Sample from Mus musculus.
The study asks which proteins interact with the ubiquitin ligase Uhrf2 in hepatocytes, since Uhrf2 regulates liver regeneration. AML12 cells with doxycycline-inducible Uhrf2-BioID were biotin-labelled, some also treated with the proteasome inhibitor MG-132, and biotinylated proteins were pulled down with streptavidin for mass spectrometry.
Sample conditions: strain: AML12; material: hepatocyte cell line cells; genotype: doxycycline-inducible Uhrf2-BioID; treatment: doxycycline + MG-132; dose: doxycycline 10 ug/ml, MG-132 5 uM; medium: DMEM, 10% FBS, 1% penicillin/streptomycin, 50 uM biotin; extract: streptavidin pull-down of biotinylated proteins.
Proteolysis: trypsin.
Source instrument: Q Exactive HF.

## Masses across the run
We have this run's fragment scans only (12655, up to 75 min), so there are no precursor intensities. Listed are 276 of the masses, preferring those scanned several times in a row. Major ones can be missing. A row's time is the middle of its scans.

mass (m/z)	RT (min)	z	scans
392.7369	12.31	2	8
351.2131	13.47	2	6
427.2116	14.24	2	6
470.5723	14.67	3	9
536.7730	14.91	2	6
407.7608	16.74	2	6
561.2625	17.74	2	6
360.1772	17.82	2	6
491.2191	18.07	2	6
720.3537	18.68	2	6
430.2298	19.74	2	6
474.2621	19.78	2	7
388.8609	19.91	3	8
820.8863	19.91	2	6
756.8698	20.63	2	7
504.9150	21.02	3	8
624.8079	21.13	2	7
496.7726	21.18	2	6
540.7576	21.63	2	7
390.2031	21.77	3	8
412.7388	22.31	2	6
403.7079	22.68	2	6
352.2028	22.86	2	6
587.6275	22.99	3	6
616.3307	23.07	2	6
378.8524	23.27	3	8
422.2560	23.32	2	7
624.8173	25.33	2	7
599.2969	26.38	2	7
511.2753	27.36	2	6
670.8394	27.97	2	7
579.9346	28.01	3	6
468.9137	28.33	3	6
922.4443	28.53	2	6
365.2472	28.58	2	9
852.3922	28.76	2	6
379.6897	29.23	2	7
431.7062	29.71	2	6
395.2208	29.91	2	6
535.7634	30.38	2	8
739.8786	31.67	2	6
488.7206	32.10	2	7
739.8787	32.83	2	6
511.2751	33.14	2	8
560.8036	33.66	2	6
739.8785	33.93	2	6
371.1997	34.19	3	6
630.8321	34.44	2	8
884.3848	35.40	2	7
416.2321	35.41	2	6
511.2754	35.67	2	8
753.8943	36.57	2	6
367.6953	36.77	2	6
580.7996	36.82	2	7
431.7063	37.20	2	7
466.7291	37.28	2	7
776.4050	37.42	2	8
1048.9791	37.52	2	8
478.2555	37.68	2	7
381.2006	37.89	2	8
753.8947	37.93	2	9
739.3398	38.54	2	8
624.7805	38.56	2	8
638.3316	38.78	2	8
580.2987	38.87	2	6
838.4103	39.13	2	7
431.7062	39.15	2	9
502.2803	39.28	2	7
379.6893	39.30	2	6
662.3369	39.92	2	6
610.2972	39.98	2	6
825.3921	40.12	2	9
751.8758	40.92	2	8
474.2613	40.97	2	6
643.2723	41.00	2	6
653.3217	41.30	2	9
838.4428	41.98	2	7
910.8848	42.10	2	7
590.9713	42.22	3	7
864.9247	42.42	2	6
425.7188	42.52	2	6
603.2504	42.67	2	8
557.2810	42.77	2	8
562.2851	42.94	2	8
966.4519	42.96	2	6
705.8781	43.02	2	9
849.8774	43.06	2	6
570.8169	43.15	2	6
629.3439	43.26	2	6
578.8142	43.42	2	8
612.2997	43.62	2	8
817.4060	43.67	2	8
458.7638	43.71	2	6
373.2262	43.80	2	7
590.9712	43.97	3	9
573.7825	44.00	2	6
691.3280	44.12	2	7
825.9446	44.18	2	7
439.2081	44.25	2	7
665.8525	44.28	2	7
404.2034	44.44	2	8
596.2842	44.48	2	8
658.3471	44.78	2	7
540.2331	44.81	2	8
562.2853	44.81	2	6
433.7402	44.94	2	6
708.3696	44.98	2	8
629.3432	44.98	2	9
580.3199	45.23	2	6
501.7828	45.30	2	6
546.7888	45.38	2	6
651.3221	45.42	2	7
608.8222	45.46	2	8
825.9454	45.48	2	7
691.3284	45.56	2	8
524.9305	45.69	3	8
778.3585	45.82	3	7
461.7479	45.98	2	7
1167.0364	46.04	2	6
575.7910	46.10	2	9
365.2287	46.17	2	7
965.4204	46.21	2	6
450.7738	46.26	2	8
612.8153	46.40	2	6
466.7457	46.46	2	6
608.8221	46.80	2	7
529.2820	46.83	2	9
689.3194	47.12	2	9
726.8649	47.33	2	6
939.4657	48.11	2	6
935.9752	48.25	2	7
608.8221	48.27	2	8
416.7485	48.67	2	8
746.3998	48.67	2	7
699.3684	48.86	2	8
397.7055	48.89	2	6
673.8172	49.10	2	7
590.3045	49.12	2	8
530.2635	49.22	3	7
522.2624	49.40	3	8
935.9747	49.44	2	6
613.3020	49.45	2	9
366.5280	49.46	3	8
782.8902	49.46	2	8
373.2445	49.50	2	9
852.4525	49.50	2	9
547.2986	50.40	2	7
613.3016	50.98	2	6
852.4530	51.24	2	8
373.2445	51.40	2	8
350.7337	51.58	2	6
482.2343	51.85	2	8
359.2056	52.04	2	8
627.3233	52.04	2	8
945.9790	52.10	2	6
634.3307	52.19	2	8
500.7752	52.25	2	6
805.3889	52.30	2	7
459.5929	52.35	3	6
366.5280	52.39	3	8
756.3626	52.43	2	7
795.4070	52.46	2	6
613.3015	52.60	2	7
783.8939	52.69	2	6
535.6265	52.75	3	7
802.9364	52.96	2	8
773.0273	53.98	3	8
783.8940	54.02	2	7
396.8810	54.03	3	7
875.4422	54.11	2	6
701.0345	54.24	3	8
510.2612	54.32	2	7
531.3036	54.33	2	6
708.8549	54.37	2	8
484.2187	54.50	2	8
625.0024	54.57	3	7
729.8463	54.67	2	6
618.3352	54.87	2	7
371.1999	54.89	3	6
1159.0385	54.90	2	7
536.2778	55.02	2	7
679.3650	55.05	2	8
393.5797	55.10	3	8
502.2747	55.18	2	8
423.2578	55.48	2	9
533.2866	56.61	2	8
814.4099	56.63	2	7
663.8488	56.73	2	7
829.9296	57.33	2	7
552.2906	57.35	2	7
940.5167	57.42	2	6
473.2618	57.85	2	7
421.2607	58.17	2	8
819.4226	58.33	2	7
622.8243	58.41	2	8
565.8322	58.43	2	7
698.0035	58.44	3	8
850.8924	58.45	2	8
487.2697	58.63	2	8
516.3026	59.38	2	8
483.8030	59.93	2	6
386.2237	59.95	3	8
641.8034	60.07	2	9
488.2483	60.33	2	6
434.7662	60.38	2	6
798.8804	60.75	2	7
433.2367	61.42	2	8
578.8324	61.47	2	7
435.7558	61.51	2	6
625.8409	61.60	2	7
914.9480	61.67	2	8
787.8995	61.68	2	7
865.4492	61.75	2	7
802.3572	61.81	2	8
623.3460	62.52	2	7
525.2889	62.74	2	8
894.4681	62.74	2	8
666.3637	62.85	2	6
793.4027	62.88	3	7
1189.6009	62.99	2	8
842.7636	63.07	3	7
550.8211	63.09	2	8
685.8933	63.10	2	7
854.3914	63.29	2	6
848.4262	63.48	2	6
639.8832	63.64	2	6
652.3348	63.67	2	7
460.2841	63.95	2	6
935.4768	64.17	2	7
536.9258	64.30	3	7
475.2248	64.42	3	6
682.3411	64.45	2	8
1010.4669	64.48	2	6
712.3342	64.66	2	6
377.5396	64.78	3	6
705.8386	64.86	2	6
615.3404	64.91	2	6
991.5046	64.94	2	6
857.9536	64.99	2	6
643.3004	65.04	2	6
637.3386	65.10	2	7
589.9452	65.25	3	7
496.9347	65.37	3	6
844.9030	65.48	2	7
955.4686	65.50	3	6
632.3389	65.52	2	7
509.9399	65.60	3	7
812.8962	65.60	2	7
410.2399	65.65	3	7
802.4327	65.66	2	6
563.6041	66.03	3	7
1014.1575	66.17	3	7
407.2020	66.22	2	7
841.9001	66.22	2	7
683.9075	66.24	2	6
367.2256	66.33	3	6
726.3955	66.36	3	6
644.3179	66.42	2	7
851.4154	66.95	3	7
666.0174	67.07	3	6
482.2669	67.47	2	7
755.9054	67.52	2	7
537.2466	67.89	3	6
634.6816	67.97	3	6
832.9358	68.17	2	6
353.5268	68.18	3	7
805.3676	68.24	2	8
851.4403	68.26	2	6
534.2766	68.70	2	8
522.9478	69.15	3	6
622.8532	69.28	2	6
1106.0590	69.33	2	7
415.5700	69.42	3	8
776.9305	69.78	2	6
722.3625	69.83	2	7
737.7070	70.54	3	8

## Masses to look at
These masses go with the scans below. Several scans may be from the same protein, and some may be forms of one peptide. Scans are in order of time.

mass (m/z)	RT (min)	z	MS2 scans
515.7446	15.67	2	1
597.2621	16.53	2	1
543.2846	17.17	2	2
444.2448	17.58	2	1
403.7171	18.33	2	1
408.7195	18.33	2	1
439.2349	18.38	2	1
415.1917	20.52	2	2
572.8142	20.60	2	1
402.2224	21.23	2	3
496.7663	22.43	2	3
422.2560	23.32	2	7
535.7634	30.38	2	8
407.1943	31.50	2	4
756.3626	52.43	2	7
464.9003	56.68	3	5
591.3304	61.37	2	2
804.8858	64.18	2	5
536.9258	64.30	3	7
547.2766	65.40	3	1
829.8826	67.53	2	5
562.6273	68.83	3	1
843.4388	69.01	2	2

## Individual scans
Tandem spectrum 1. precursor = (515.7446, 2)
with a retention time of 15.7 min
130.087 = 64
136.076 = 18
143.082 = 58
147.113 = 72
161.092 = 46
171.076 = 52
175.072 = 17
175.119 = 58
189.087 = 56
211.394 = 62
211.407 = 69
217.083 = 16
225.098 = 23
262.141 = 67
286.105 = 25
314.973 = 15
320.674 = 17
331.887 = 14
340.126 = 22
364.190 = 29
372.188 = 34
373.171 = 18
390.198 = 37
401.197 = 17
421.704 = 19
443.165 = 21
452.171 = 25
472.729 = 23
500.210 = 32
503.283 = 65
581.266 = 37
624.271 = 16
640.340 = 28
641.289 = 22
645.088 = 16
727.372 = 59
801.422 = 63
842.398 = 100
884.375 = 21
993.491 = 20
Identified fragments: 147.11 is y1, 262.14 is y2, 390.20 is y3, 503.28 is y4, 640.34 is y5, 320.67 is y5++, 727.37 is y6, 364.19 is y6++, 842.40 is y7, 421.70 is y7++, 189.09 is b2, 641.29 is b6, 884.38 is b8, 130.09 is y1-NH3, 372.19 is y3-H2O, 373.17 is y3-NH3, 171.08 is b2-H2O, 286.11 is b3-H2O, 161.09 is a2, 217.08 is TD internal, 225.10 is SH internal, 340.13 is DSH internal
ID: STDSHLQDK
Match confidence: very strong, 99%
Not ruled out: none in contention
Protein: Probable JmjC domain-containing histone demethylation protein 2C (Jmjd1c, Q69ZK6)

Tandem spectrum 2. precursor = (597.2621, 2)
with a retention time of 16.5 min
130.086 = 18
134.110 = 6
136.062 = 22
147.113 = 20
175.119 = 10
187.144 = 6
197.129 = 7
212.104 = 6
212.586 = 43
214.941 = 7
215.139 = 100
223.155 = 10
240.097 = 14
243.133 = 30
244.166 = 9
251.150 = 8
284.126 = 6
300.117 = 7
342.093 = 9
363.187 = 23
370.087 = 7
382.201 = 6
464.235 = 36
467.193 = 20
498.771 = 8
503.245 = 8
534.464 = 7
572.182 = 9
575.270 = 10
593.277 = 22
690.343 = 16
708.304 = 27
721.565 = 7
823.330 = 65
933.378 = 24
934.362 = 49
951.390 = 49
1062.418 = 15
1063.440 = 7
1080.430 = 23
Identified fragments: 147.11 is y1, 363.19 is y3, 464.24 is y4, 593.28 is y5, 708.30 is y6, 823.33 is y7, 951.39 is y8, 1080.43 is y9, 243.13 is b2, 130.09 is y1-NH3, 575.27 is y5-H2O, 933.38 is y8-H2O, 934.36 is y8-NH3, 467.19 is y8-H2O++, 1062.42 is y9-H2O, 215.14 is a2
ID: LEQDDETSEK
Match confidence: very strong, 99%
Not ruled out: none in contention
Protein: Zinc finger protein 62 (Zfp62, Q8C827)

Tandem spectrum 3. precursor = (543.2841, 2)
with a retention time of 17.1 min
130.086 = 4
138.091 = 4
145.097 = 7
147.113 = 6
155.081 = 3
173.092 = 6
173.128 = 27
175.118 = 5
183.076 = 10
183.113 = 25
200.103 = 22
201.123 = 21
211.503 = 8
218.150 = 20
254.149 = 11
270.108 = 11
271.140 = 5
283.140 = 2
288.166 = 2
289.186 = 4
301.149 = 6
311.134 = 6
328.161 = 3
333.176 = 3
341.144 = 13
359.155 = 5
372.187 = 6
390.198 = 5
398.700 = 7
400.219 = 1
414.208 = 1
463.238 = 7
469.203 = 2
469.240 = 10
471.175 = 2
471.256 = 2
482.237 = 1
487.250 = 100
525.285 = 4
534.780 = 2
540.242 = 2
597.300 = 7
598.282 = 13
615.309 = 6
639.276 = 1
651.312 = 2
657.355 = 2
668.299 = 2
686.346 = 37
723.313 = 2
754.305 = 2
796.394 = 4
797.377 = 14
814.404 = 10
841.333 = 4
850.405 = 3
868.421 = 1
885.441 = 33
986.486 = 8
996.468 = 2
Identified fragments: 147.11 is y1, 218.15 is y2, 333.18 is y3, 390.20 is y4, 487.25 is y5, 615.31 is y6, 686.35 is y7, 814.40 is y8, 885.44 is y9, 986.49 is y10, 201.12 is b2, 400.22 is b4, 471.26 is b5, 868.42 is b9, 130.09 is y1-NH3, 372.19 is y4-H2O, 469.24 is y5-H2O, 597.30 is y6-H2O, 598.28 is y6-NH3, 796.39 is y8-H2O, 797.38 is y8-NH3, 398.70 is y8-H2O++, 183.11 is b2-H2O, 254.15 is b3-H2O, 850.41 is b9-H2O, 173.13 is a2, 145.10 is TA-CO internal, 155.08 is PG internal, 173.09 is TA internal, 200.10 is AQ internal, 270.11 is PGD internal, 271.14 is AQA internal, 283.14 is QPG internal, 301.15 is TAQ internal, 328.16 is QAQ internal, 341.14 is PGDA internal
ID: VTAQAQPGDAK
Match confidence: very strong, 99%
Not ruled out: none in contention
Protein: Protein lin-54 homolog (Lin54, Q571G4)

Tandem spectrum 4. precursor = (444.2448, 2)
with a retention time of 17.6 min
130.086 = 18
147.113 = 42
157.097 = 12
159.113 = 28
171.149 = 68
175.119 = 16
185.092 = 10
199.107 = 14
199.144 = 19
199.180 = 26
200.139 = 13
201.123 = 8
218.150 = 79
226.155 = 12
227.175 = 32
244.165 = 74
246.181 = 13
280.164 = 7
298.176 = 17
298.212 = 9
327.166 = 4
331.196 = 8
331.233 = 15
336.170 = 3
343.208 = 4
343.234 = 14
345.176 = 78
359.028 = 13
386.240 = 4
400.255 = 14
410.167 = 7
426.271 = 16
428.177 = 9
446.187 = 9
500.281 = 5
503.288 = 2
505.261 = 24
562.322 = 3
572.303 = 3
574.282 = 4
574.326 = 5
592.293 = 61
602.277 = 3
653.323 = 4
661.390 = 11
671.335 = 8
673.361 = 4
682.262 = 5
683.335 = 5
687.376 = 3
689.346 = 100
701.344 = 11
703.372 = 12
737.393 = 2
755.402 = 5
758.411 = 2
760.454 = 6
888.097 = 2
Identified fragments: 147.11 is y1, 244.17 is y2, 331.20 is y3, 505.26 is y5, 592.29 is y6, 689.35 is y7, 345.18 is y7++, 199.14 is b2, 130.09 is y1-NH3, 226.16 is y2-H2O, 574.28 is y6-H2O, 671.34 is y7-H2O, 336.17 is y7-H2O++, 171.15 is a2, 157.10 is PS-CO internal, 185.09 is PS internal, 446.19 is PSSSS internal
ID: VVPSSSSPK
Match confidence: very strong, 99%
Not ruled out: none in contention
Protein: Probable JmjC domain-containing histone demethylation protein 2C (Jmjd1c, Q69ZK6)

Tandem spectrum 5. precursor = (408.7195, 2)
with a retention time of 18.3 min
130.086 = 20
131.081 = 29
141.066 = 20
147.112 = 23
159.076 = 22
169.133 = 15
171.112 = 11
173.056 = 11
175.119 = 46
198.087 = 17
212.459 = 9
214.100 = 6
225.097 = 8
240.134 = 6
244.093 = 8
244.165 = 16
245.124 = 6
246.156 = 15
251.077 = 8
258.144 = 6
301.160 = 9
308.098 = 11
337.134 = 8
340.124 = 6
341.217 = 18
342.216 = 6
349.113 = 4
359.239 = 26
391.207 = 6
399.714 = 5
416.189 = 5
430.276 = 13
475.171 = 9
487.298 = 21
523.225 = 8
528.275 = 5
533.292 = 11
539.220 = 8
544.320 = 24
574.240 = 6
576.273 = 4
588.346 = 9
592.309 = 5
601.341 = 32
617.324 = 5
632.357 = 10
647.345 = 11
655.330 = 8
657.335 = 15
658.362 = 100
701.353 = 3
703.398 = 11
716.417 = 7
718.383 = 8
Identified fragments: 175.12 is y1, 246.16 is y2, 359.24 is y3, 430.28 is y4, 487.30 is y5, 544.32 is y6, 601.34 is y7, 658.36 is y8, 159.08 is b2, 342.22 is y3-NH3, 141.07 is b2-H2O, 198.09 is b3-H2O, 131.08 is a2, 399.71 is parent-H2O++
ID: GTGGGGALAR
Match confidence: very strong, 99%
Not ruled out: none in contention
Protein: Latent-transforming growth factor beta-binding protein 3 (Ltbp3, Q61810)

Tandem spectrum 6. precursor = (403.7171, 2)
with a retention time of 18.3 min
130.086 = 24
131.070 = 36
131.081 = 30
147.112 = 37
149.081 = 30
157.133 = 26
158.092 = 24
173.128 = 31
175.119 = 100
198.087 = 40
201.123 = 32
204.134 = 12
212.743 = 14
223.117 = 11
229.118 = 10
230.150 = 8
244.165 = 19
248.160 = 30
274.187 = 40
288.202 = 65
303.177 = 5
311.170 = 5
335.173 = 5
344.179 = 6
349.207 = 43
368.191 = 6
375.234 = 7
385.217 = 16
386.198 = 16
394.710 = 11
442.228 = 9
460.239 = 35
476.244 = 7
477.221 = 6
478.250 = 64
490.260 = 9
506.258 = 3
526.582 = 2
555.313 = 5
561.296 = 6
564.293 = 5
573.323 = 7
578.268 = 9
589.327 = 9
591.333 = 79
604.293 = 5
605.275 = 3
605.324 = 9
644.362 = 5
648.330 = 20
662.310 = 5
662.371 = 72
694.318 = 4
Identified fragments: 147.11 is y1, 248.16 is y2, 349.21 is y3, 478.25 is y4, 591.33 is y5, 662.37 is y6, 130.09 is y1-NH3, 230.15 is y2-H2O, 460.24 is y4-H2O, 573.32 is y5-H2O, 644.36 is y6-H2O, 198.09 is b3-H2O, 311.17 is b4-H2O, 394.71 is parent-H2O++, 344.18 is LET internal
ID: GSALETTK
Match confidence: very strong, 99%
Not ruled out: none in contention
Protein: Probable JmjC domain-containing histone demethylation protein 2C (Jmjd1c, Q69ZK6)

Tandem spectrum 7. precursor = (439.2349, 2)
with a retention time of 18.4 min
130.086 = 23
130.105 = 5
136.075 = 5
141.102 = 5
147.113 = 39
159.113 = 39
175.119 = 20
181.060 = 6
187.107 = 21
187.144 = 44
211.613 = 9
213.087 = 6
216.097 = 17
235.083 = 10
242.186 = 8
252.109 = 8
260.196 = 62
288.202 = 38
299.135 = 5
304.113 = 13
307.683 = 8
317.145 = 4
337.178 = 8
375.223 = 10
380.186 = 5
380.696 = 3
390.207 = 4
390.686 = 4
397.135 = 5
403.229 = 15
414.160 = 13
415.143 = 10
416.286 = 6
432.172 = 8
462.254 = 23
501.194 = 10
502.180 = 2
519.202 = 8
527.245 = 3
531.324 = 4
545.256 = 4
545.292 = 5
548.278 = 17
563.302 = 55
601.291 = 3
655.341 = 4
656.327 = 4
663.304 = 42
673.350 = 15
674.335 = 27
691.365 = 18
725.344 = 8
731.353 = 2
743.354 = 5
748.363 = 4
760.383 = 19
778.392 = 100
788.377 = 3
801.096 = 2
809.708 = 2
Identified fragments: 147.11 is y1, 260.20 is y2, 375.22 is y3, 462.25 is y4, 563.30 is y5, 691.37 is y6, 778.39 is y7, 187.11 is b2, 731.35 is b7, 130.09 is y1-NH3, 242.19 is y2-H2O, 545.29 is y5-H2O, 673.35 is y6-H2O, 674.34 is y6-NH3, 337.18 is y6-H2O++, 760.38 is y7-H2O, 380.70 is y7-H2O++, 159.11 is a2, 216.10 is SQ internal, 299.14 is SQT-H2O internal, 304.11 is TSD internal, 317.15 is SQT internal, 432.17 is QTSD internal
ID: VSQTSDLK
Match confidence: very strong, 99%
Not ruled out: none in contention
Protein: Protein lin-54 homolog (Lin54, Q571G4)

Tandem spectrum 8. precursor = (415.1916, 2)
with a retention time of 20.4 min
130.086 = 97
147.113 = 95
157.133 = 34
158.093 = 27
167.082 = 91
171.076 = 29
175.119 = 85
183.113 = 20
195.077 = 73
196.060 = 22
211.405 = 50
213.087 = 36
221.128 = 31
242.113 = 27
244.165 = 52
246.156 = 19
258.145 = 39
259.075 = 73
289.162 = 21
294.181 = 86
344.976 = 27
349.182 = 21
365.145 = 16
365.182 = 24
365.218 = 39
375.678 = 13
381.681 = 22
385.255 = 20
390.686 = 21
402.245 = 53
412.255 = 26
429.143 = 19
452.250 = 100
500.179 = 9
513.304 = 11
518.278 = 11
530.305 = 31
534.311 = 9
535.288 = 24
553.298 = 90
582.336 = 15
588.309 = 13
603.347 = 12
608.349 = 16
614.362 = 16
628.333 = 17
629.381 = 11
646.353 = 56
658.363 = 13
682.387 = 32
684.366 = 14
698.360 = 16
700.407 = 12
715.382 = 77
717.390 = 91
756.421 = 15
Identified fragments: 147.11 is y1, 294.18 is y2, 365.22 is y3, 452.25 is y4, 553.30 is y5, 130.09 is y1-NH3, 535.29 is y5-H2O, 213.09 is b2-CH4SO, 259.08 is b2-H2O
ID: EM[+15.9949]TSAFK
Match confidence: very strong, 99%
Not ruled out: none in contention
Protein: Methylcrotonoyl-CoA carboxylase subunit alpha, mitochondrial (Mccc1, Q99MR8)

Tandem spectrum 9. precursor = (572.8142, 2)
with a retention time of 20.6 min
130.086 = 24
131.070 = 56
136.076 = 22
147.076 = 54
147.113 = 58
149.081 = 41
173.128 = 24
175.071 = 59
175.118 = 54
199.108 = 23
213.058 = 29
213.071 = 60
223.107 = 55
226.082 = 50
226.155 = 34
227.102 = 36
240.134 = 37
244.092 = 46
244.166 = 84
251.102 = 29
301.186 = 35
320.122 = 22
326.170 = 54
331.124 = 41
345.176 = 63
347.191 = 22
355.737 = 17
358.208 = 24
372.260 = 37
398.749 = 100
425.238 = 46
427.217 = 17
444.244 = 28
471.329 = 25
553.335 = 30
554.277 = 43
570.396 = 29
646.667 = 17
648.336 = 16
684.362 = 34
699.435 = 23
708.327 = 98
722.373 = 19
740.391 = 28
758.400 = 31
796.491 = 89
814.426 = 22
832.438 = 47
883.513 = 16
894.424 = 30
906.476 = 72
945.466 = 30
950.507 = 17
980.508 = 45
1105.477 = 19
Identified fragments: 147.11 is y1, 244.17 is y2, 372.26 is y3, 471.33 is y4, 570.40 is y5, 699.44 is y6, 796.49 is y7, 398.75 is y7++, 175.07 is b2, 130.09 is y1-NH3, 226.16 is y2-H2O, 244.09 is b3-H2O, 331.12 is b4-H2O, 980.51 is b10-H2O, 147.08 is a2, 326.17 is PEV internal, 425.24 is PEVV internal, 553.34 is PEVVK internal
ID: SSSSPEVVKPK
Match confidence: very strong, 99%
Not ruled out: none in contention
Protein: Probable JmjC domain-containing histone demethylation protein 2C (Jmjd1c, Q69ZK6)

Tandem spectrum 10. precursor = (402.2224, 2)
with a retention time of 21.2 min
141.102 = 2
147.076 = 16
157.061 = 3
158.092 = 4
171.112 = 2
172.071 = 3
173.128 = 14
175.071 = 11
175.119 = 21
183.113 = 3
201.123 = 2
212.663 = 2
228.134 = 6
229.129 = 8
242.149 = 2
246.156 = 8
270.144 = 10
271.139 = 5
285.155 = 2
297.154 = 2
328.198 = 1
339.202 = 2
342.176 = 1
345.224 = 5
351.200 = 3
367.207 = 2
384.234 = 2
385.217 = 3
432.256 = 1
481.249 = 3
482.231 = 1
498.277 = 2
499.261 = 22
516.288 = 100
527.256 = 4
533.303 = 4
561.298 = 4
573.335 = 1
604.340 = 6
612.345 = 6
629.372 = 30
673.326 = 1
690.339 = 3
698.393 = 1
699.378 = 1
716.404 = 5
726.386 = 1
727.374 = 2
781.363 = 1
Identified fragments: 175.12 is y1, 246.16 is y2, 345.22 is y3, 516.29 is y5, 629.37 is y6, 716.40 is y7, 175.07 is b2, 158.09 is y1-NH3, 229.13 is y2-NH3, 328.20 is y3-NH3, 384.23 is y4-H2O, 385.22 is y4-NH3, 499.26 is y5-NH3, 612.35 is y6-NH3, 698.39 is y7-H2O, 699.38 is y7-NH3, 157.06 is b2-H2O, 270.14 is b3-H2O, 147.08 is a2, 171.11 is VA internal, 172.07 is NG internal, 173.13 is SI-CO internal, 183.11 is SI-H2O internal, 201.12 is SI internal, 228.13 is IN internal, 271.14 is NGV internal, 285.16 is ING internal, 342.18 is NGVA internal
ID: SSINGVAR
Match confidence: very strong, 99%
Not ruled out: none in contention
Protein: Methylcrotonoyl-CoA carboxylase subunit alpha, mitochondrial (Mccc1, Q99MR8)

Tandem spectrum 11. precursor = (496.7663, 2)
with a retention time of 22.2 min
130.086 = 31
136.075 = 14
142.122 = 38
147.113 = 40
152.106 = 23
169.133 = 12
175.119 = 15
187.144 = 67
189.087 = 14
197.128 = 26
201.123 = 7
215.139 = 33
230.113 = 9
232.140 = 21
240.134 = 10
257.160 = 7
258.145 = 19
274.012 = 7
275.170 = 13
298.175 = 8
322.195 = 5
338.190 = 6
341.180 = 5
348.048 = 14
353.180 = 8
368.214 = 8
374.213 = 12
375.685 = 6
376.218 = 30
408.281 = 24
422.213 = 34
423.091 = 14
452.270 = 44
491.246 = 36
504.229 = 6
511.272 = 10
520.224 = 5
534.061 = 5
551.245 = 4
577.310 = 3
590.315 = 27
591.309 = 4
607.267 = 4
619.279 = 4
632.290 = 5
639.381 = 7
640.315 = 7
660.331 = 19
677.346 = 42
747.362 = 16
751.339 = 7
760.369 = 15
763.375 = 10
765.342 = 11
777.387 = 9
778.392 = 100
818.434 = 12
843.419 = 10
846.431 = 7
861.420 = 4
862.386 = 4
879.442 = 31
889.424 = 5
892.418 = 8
Identified fragments: 147.11 is y1, 275.17 is y2, 376.22 is y3, 491.25 is y4, 590.32 is y5, 677.35 is y6, 778.39 is y7, 879.44 is y8, 215.14 is b2, 130.09 is y1-NH3, 257.16 is y2-H2O, 258.15 is y2-NH3, 197.13 is b2-H2O, 298.18 is b3-H2O, 187.14 is a2, 189.09 is TS internal, 230.11 is TQ internal
ID: LTTSVDTQK
Match confidence: very strong, 99%
Not ruled out: none in contention
Protein: Probable JmjC domain-containing histone demethylation protein 2C (Jmjd1c, Q69ZK6)

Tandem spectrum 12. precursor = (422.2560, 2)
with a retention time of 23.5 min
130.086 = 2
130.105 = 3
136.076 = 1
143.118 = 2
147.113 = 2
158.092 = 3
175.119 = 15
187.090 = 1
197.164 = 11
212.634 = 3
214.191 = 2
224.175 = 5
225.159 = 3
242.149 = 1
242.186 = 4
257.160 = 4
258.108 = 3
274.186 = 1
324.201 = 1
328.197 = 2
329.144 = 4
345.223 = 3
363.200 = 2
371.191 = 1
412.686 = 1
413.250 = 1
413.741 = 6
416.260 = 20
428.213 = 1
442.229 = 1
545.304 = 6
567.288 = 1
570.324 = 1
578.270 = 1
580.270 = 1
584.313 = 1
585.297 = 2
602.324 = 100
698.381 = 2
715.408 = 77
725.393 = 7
Identified fragments: 175.12 is y1, 274.19 is y2, 345.22 is y3, 416.26 is y4, 545.30 is y5, 602.32 is y6, 715.41 is y7, 242.19 is b2, 570.32 is b6, 158.09 is y1-NH3, 257.16 is y2-NH3, 328.20 is y3-NH3, 584.31 is y6-H2O, 585.30 is y6-NH3, 698.38 is y7-NH3, 224.18 is b2-H2O, 225.16 is b2-NH3, 214.19 is a2, 413.25 is parent-H2O++, 413.74 is parent-NH3++, 242.15 is AAV internal, 258.11 is GEA internal, 329.14 is GEAA internal, 371.19 is LGEA internal
ID: KLGEAAVR
Match confidence: very strong, 99%
Not ruled out: none in contention
Protein: Methylcrotonoyl-CoA carboxylase subunit alpha, mitochondrial (Mccc1, Q99MR8)

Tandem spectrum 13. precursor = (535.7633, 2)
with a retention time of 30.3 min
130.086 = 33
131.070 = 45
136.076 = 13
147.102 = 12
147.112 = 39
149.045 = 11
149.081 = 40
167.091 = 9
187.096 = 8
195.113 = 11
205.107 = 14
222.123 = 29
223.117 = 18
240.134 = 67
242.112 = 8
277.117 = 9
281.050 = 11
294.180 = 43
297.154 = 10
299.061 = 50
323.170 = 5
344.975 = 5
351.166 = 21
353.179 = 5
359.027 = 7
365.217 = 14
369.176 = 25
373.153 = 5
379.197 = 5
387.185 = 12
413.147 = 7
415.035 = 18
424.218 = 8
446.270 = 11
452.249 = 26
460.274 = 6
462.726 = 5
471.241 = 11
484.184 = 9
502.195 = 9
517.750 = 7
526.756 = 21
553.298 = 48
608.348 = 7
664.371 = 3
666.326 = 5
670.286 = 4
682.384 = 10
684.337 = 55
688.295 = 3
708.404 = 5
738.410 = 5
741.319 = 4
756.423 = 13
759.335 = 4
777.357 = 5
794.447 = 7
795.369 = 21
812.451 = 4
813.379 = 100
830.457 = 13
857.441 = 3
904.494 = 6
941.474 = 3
Relative to scan 8, the neutral mass is about 241.14 Da heavier. Recurring here: that scan's y1, y2, y3, y4 and y5.
Identified fragments: 147.11 is y1, 294.18 is y2, 365.22 is y3, 452.25 is y4, 553.30 is y5, 684.34 is y6, 813.38 is y7, 941.47 is y8, 471.24 is y8++, 387.19 is b3, 130.09 is y1-NH3, 666.33 is y6-H2O, 795.37 is y7-H2O, 462.73 is y8-NH3++, 240.13 is b2-H2O, 369.18 is b3-H2O, 688.30 is b6-H2O, 759.34 is b7-H2O, 526.76 is parent-H2O++
ID: EKEMTSAFK
Match confidence: very strong, 99%
Not ruled out: none in contention
Protein: Methylcrotonoyl-CoA carboxylase subunit alpha, mitochondrial (Mccc1, Q99MR8)

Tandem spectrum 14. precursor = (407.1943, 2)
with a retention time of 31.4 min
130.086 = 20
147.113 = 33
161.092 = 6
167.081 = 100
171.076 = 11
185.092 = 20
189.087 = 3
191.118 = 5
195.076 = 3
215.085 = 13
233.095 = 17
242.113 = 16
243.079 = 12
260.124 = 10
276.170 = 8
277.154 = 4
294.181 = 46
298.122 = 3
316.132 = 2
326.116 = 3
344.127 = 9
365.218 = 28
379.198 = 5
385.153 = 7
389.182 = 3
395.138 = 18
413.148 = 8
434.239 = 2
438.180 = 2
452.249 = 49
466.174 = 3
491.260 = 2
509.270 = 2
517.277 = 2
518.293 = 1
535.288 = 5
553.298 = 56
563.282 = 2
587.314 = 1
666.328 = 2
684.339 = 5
Relative to scan 8, the neutral mass is about 15.99 Da lighter. Shared peaks include scan 8's y1, y2, y3, y4 and y5.
Identified fragments: 147.11 is y1, 294.18 is y2, 365.22 is y3, 452.25 is y4, 553.30 is y5, 277.15 is y5++, 684.34 is y6, 130.09 is y1-NH3, 276.17 is y2-H2O, 434.24 is y4-H2O, 535.29 is y5-H2O, 666.33 is y6-H2O, 243.08 is b2-H2O, 344.13 is b3-H2O, 233.10 is a2, 161.09 is TS-CO internal, 171.08 is TS-H2O internal, 189.09 is TS internal, 242.11 is TSA-H2O internal, 260.12 is TSA internal
ID: EMTSAFK
Match confidence: very strong, 99%
Not ruled out: none in contention
Protein: Methylcrotonoyl-CoA carboxylase subunit alpha, mitochondrial (Mccc1, Q99MR8)

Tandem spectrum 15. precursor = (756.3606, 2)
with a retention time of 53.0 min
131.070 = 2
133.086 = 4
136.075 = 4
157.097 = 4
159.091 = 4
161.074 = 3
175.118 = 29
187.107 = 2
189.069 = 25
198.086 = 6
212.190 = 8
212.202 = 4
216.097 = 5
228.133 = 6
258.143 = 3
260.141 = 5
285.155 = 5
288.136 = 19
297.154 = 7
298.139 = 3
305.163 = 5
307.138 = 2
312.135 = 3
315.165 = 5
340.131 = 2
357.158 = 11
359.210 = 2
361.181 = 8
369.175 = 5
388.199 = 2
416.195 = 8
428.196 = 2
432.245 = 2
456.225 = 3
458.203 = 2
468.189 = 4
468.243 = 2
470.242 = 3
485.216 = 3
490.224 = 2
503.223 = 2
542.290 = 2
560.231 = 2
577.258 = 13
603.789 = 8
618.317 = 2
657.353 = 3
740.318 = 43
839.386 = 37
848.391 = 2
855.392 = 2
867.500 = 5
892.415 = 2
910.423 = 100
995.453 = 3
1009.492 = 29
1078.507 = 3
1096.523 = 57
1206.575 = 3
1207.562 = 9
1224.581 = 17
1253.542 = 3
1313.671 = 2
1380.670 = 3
Identified fragments: 175.12 is y1, 361.18 is y3, 490.22 is y4, 577.26 is y5, 740.32 is y6, 839.39 is y7, 910.42 is y8, 1009.49 is y9, 1096.52 is y10, 1224.58 is y11, 1380.67 is y13, 189.07 is b2, 288.14 is b3, 416.20 is b4, 503.22 is b5, 560.23 is y5-NH3, 892.42 is y8-H2O, 1078.51 is y10-H2O, 1206.58 is y11-H2O, 1207.56 is y11-NH3, 603.79 is y11-H2O++, 485.22 is b5-H2O, 161.07 is a2, 260.14 is a3, 388.20 is a4, 157.10 is GV internal, 187.11 is SV internal, 198.09 is QS-H2O internal, 216.10 is QS internal, 228.13 is VQ internal, 258.14 is SVA internal, 285.16 is GVQ internal, 297.15 is VQS-H2O internal, 315.17 is VQS internal, 136.08 is imm(Y)
ID: MGVQSVAVYSEADR
Match confidence: very strong, 99%
Not ruled out: none in contention
Protein: Methylcrotonoyl-CoA carboxylase subunit alpha, mitochondrial (Mccc1, Q99MR8)

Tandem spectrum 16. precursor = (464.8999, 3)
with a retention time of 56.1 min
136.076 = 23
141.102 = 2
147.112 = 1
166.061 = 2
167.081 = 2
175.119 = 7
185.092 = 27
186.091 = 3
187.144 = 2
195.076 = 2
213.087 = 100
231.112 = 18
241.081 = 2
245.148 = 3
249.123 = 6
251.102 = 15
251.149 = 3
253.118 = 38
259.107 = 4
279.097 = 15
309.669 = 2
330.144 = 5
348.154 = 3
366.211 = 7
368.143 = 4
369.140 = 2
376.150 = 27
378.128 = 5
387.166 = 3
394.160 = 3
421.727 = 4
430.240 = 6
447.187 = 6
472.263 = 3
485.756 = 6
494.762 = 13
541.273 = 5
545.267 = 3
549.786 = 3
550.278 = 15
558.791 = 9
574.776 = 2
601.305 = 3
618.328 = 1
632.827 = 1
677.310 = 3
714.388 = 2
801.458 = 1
Identified fragments: 175.12 is y1, 245.15 is y4++, 618.33 is y5, 309.67 is y5++, 366.21 is y6++, 430.24 is y7++, 494.76 is y8++, 558.79 is y9++, 472.26 is y4-NH3, 601.31 is y5-NH3, 714.39 is y6-NH3, 421.73 is y7-NH3++, 485.76 is y8-H2O++, 549.79 is y9-H2O++, 550.28 is y9-NH3++, 259.11 is b2-H2O, 387.17 is b3-H2O, 249.12 is a2
ID: EFQEQLESARR
Match confidence: very strong, 99%
Not ruled out: none in contention
Protein: Methylcrotonoyl-CoA carboxylase subunit alpha, mitochondrial (Mccc1, Q99MR8)

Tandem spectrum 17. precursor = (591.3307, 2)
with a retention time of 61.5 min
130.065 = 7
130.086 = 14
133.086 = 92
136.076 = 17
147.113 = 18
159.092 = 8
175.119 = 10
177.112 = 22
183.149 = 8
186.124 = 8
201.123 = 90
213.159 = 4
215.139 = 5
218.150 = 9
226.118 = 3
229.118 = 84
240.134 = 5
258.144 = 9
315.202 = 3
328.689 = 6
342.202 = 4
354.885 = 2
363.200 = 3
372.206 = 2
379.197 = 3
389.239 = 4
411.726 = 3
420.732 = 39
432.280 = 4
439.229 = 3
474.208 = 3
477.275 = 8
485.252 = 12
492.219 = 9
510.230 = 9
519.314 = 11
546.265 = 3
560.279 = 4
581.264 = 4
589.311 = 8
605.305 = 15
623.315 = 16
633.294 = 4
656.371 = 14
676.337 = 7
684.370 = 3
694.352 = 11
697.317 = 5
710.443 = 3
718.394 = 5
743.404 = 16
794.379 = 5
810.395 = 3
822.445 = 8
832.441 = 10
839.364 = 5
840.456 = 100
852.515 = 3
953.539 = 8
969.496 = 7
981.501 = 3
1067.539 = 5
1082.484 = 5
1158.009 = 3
Identified fragments: 147.11 is y1, 218.15 is y2, 432.28 is y4, 519.31 is y5, 656.37 is y6, 328.69 is y6++, 743.40 is y7, 372.21 is y7++, 840.46 is y8, 420.73 is y8++, 953.54 is y9, 477.28 is y9++, 229.12 is b2, 342.20 is b3, 130.09 is y1-NH3, 363.20 is y7-H2O++, 822.45 is y8-H2O, 411.73 is y8-H2O++, 201.12 is a2, 215.14 is TI internal, 439.23 is HSTI internal, 510.23 is PSHST internal, 623.32 is PSHSTI internal
ID: DLLPSHSTIAK
Match confidence: very strong, 99%
Not ruled out: none in contention
Protein: Methylcrotonoyl-CoA carboxylase subunit alpha, mitochondrial (Mccc1, Q99MR8)

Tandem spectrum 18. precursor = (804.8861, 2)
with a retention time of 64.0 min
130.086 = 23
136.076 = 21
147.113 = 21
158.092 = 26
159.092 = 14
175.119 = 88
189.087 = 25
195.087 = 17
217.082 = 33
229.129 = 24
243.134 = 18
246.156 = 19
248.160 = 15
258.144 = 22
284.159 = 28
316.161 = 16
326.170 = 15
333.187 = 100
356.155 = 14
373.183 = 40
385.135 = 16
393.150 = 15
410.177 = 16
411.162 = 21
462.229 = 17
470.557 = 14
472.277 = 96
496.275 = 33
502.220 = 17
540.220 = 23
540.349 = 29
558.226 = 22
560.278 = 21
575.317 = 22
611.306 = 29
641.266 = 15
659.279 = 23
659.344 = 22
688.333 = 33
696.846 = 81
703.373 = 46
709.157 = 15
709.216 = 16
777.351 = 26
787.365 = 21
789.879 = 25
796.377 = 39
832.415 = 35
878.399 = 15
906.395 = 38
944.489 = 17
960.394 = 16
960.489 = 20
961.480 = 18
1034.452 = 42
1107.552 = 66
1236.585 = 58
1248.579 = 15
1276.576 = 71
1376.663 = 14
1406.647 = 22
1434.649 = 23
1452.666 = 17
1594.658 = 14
Identified fragments: 175.12 is y1, 246.16 is y2, 333.19 is y3, 462.23 is y4, 575.32 is y5, 703.37 is y6, 832.42 is y7, 1236.59 is y10, 696.85 is y11++, 217.08 is b2, 373.18 is b3, 502.22 is b4, 777.35 is b6, 906.40 is b7, 1034.45 is b8, 1276.58 is b10, 1434.65 is b12, 158.09 is y1-NH3, 229.13 is y2-NH3, 316.16 is y3-NH3, 688.33 is y11-NH3++, 356.16 is b3-NH3, 189.09 is a2, 878.40 is a7, 1248.58 is a10, 1406.65 is a12, 796.38 is parent-NH3++, 243.13 is LE internal
ID: SEREFQEQLESAR
Match confidence: very strong, 99%
Not ruled out: none in contention
Protein: Methylcrotonoyl-CoA carboxylase subunit alpha, mitochondrial (Mccc1, Q99MR8)

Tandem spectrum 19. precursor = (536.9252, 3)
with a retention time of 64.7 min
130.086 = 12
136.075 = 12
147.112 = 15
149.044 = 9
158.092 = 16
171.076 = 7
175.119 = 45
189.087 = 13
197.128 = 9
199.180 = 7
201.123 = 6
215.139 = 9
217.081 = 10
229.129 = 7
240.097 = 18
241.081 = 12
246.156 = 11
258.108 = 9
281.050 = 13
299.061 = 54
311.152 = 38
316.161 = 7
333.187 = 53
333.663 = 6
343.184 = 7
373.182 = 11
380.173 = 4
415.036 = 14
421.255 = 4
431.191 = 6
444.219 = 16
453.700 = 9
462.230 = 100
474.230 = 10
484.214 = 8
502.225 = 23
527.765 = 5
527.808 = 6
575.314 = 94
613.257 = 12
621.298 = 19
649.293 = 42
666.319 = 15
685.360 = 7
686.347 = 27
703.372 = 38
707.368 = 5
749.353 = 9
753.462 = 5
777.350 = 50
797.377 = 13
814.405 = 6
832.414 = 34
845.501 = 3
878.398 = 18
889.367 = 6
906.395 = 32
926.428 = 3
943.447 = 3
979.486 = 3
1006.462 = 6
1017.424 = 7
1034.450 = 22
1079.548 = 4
Same neutral mass as scan 18, at another charge. The peaks in common include scan 18's b8, y1, y2, y3, y4, y5, y6 and y7.
Identified fragments: 175.12 is y1, 246.16 is y2, 333.19 is y3, 462.23 is y4, 575.31 is y5, 703.37 is y6, 832.41 is y7, 217.08 is b2, 373.18 is b3, 502.23 is b4, 649.29 is b5, 777.35 is b6, 906.40 is b7, 453.70 is b7++, 1034.45 is b8, 158.09 is y1-NH3, 229.13 is y2-NH3, 316.16 is y3-NH3, 444.22 is y4-H2O, 685.36 is y6-H2O, 686.35 is y6-NH3, 343.18 is y6-H2O++, 814.41 is y7-H2O, 943.45 is y8-NH3, 484.21 is b4-H2O, 380.17 is b6-H2O++, 889.37 is b7-NH3, 1017.42 is b8-NH3, 189.09 is a2, 474.23 is a4, 621.30 is a5, 749.35 is a6, 878.40 is a7, 1006.46 is a8, 240.10 is QE-H2O internal, 258.11 is QE internal
ID: SEREFQEQLESAR
Match confidence: very strong, 99%
Not ruled out: none in contention
Protein: Methylcrotonoyl-CoA carboxylase subunit alpha, mitochondrial (Mccc1, Q99MR8)

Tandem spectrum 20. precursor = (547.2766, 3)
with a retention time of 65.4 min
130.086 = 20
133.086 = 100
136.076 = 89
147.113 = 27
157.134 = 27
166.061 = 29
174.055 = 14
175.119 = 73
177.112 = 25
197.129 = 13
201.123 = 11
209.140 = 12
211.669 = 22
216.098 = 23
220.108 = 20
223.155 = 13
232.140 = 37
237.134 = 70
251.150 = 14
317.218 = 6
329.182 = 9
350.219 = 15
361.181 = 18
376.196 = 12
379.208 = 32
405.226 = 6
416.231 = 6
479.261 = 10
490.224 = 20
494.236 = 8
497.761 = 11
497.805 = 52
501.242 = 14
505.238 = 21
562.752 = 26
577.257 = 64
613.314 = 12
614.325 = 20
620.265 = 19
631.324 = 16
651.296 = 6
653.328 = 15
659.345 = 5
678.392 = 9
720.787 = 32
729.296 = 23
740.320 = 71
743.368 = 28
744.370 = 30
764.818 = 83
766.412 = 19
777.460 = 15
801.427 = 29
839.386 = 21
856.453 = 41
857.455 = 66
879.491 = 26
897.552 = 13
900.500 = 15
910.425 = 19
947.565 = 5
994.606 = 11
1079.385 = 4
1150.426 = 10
Compared with scan 15, the neutral mass is about 128.10 Da heavier. Recurring here: that scan's y1, y3, y4, y5, y6, y7 and y8. Shifted by that mass: that scan's b3 to 416.23 (b4 here), b5 to 631.32 (b6 here).
Identified fragments: 175.12 is y1, 361.18 is y3, 490.22 is y4, 577.26 is y5, 740.32 is y6, 839.39 is y7, 910.43 is y8, 416.23 is b4, 631.32 is b6, 801.43 is b8, 900.50 is b9, 653.33 is y12-H2O++, 613.31 is b6-H2O, 136.08 is imm(Y)
ID: KMGVQSVAVYSEADR
Match confidence: very strong, 99%
Not ruled out: none in contention
Protein: Methylcrotonoyl-CoA carboxylase subunit alpha, mitochondrial (Mccc1, Q99MR8)

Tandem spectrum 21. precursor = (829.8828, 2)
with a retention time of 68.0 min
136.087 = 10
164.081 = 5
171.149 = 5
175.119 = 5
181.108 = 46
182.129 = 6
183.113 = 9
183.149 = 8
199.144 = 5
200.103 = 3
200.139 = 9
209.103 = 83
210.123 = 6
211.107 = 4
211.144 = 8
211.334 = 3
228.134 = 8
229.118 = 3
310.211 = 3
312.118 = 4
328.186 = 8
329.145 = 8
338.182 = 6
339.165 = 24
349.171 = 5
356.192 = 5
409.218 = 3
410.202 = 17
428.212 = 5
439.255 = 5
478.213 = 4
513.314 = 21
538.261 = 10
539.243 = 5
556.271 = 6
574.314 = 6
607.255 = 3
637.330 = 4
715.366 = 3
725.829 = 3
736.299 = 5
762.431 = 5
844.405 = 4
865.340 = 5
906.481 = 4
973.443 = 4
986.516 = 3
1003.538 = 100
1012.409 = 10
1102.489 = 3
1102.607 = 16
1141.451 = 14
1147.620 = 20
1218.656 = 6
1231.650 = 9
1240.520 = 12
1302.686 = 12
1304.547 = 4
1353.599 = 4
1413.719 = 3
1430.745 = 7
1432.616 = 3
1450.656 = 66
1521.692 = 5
Identified fragments: 349.17 is y3, 478.21 is y4, 607.26 is y5, 736.30 is y6, 865.34 is y7, 1012.41 is y8, 1141.45 is y9, 1240.52 is y10, 1353.60 is y11, 1450.66 is y12, 725.83 is y12++, 1521.69 is y13, 209.10 is b2, 181.11 is a2, 310.21 is PLV internal, 439.26 is PLVE internal, 715.37 is PLVEFE internal
ID: HAPLVEFEEEESDK
Match confidence: very strong, 99%
Not ruled out: none in contention
Protein: Methylcrotonoyl-CoA carboxylase subunit alpha, mitochondrial (Mccc1, Q99MR8)
Likely co-fragmented peptide: QVQAEVPGSPIFVMR/2 at m/z 829.44, with 175.12 is y1, 228.13 is b2, 356.19 is b3, 556.27 is b5, 762.43 is y6, 906.48 is y8, 1003.54 is y9, 1102.61 is y10, 1231.65 is y11, 1302.69 is y12, 1430.75 is y13

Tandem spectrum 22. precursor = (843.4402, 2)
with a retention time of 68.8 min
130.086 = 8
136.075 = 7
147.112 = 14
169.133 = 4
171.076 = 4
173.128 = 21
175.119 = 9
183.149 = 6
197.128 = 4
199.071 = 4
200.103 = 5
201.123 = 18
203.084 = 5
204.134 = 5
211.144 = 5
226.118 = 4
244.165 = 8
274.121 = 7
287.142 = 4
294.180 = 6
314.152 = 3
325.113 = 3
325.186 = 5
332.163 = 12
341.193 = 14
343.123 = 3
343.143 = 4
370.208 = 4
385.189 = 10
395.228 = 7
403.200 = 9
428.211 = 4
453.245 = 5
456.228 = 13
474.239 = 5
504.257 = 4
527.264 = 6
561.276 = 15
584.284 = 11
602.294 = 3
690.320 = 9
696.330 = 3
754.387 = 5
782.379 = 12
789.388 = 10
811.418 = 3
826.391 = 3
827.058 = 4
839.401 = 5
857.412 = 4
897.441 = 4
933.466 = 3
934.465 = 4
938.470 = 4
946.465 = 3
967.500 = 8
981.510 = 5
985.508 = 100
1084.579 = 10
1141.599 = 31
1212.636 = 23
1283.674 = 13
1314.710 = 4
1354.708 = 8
Identified fragments: 147.11 is y1, 204.13 is y2, 341.19 is y3, 504.26 is y4, 561.28 is y5, 690.32 is y6, 789.39 is y7, 985.51 is y9, 1084.58 is y10, 1141.60 is y11, 1212.64 is y12, 1283.67 is y13, 1354.71 is y14, 201.12 is b2, 332.16 is b3, 403.20 is b4, 474.24 is b5, 602.29 is b7, 130.09 is y1-NH3, 967.50 is y9-H2O, 314.15 is b3-H2O, 385.19 is b4-H2O, 456.23 is b5-H2O, 527.26 is b6-H2O, 584.28 is b7-H2O, 173.13 is a2, 169.13 is VP-CO internal, 197.13 is VP internal, 200.10 is AAG internal, 203.08 is MA internal, 274.12 is MAA internal, 325.19 is AGVP internal, 136.08 is imm(Y)
ID: SIMAAAGVPVVEGYHGK
Match confidence: very strong, 99%
Not ruled out: none in contention
Protein: Methylcrotonoyl-CoA carboxylase subunit alpha, mitochondrial (Mccc1, Q99MR8)

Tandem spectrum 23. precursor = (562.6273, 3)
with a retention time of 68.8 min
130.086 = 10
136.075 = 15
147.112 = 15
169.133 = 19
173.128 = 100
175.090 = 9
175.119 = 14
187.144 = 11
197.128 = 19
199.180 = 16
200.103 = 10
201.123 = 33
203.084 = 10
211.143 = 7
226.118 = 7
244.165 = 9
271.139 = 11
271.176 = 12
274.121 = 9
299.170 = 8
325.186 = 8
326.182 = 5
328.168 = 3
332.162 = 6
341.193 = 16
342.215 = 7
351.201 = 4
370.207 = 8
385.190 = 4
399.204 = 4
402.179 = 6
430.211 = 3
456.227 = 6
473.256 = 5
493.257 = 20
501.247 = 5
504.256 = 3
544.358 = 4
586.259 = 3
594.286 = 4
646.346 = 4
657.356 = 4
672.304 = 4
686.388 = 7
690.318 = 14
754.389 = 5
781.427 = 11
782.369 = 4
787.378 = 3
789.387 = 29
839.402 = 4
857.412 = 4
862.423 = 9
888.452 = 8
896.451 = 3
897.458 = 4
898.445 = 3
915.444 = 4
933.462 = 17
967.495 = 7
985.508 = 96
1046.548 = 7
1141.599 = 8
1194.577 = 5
Same neutral mass as scan 22, in a different charge state and at about the same time. The peaks in common include scan 22's b3, y1, y3, y4, y6, y7, y9 and y11.
Identified fragments: 147.11 is y1, 341.19 is y3, 504.26 is y4, 690.32 is y6, 789.39 is y7, 888.45 is y8, 985.51 is y9, 493.26 is y9++, 1141.60 is y11, 201.12 is b2, 332.16 is b3, 130.09 is y1-NH3, 672.30 is y6-H2O, 967.50 is y9-H2O, 385.19 is b4-H2O, 456.23 is b5-H2O, 173.13 is a2, 169.13 is VP-CO internal, 175.09 is MA-CO internal, 197.13 is VP internal, 200.10 is AAG internal, 203.08 is MA internal, 271.14 is AAAG internal, 274.12 is MAA internal, 299.17 is AAGV internal, 325.19 is AGVP internal, 136.08 is imm(Y)
ID: SIMAAAGVPVVEGYHGK
Match confidence: very strong, 99%
Not ruled out: none in contention
Protein: Methylcrotonoyl-CoA carboxylase subunit alpha, mitochondrial (Mccc1, Q99MR8)

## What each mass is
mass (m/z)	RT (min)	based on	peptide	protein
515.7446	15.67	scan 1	STDSHLQDK	Jmjd1c
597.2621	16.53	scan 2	LEQDDETSEK	Zfp62
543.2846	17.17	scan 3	VTAQAQPGDAK	Lin54
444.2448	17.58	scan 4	VVPSSSSPK	Jmjd1c
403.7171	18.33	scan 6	GSALETTK	Jmjd1c
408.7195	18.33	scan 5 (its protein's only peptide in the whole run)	GTGGGGALAR	Ltbp3 (rests on one peptide)
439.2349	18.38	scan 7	VSQTSDLK	Lin54
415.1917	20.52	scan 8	EM[+15.9949]TSAFK	Mccc1
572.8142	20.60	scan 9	SSSSPEVVKPK	Jmjd1c
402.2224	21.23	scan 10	SSINGVAR	Mccc1
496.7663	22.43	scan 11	LTTSVDTQK	Jmjd1c
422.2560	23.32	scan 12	KLGEAAVR	Mccc1
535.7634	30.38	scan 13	EKEMTSAFK	Mccc1
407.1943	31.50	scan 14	EMTSAFK	Mccc1
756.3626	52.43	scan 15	MGVQSVAVYSEADR	Mccc1
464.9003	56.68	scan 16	EFQEQLESARR	Mccc1
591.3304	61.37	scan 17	DLLPSHSTIAK	Mccc1
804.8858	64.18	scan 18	SEREFQEQLESAR	Mccc1
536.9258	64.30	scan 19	SEREFQEQLESAR	Mccc1
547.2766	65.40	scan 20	KMGVQSVAVYSEADR	Mccc1
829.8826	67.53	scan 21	HAPLVEFEEEESDK	Mccc1
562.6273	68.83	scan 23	SIMAAAGVPVVEGYHGK	Mccc1
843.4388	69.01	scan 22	SIMAAAGVPVVEGYHGK	Mccc1

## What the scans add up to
- Scans 1, 4, 6, 9 and 11: 5 peptides of Probable JmjC domain-containing histone demethylation protein 2C (Jmjd1c, Q69ZK6). These scans cover residues 270-278, 446-454, 457-467, 512-519 and 865-873 of its 2350 residues.
- Scans 3 and 7: 2 peptides of Protein lin-54 homolog (Lin54, Q571G4). These scans cover residues 120-127 and 167-177 of its 749 residues.
- Scans 8, 10, 12, 13, 14, 15, 16, 17, 18, 19, 20, 21, 22 and 23: 11 peptides of Methylcrotonoyl-CoA carboxylase subunit alpha, mitochondrial (Mccc1, Q99MR8). These scans cover residues 66-80, 164-180, 216-229, 297-304, 491-501, 515-523, 596-603 and 704-717 of its 717 residues.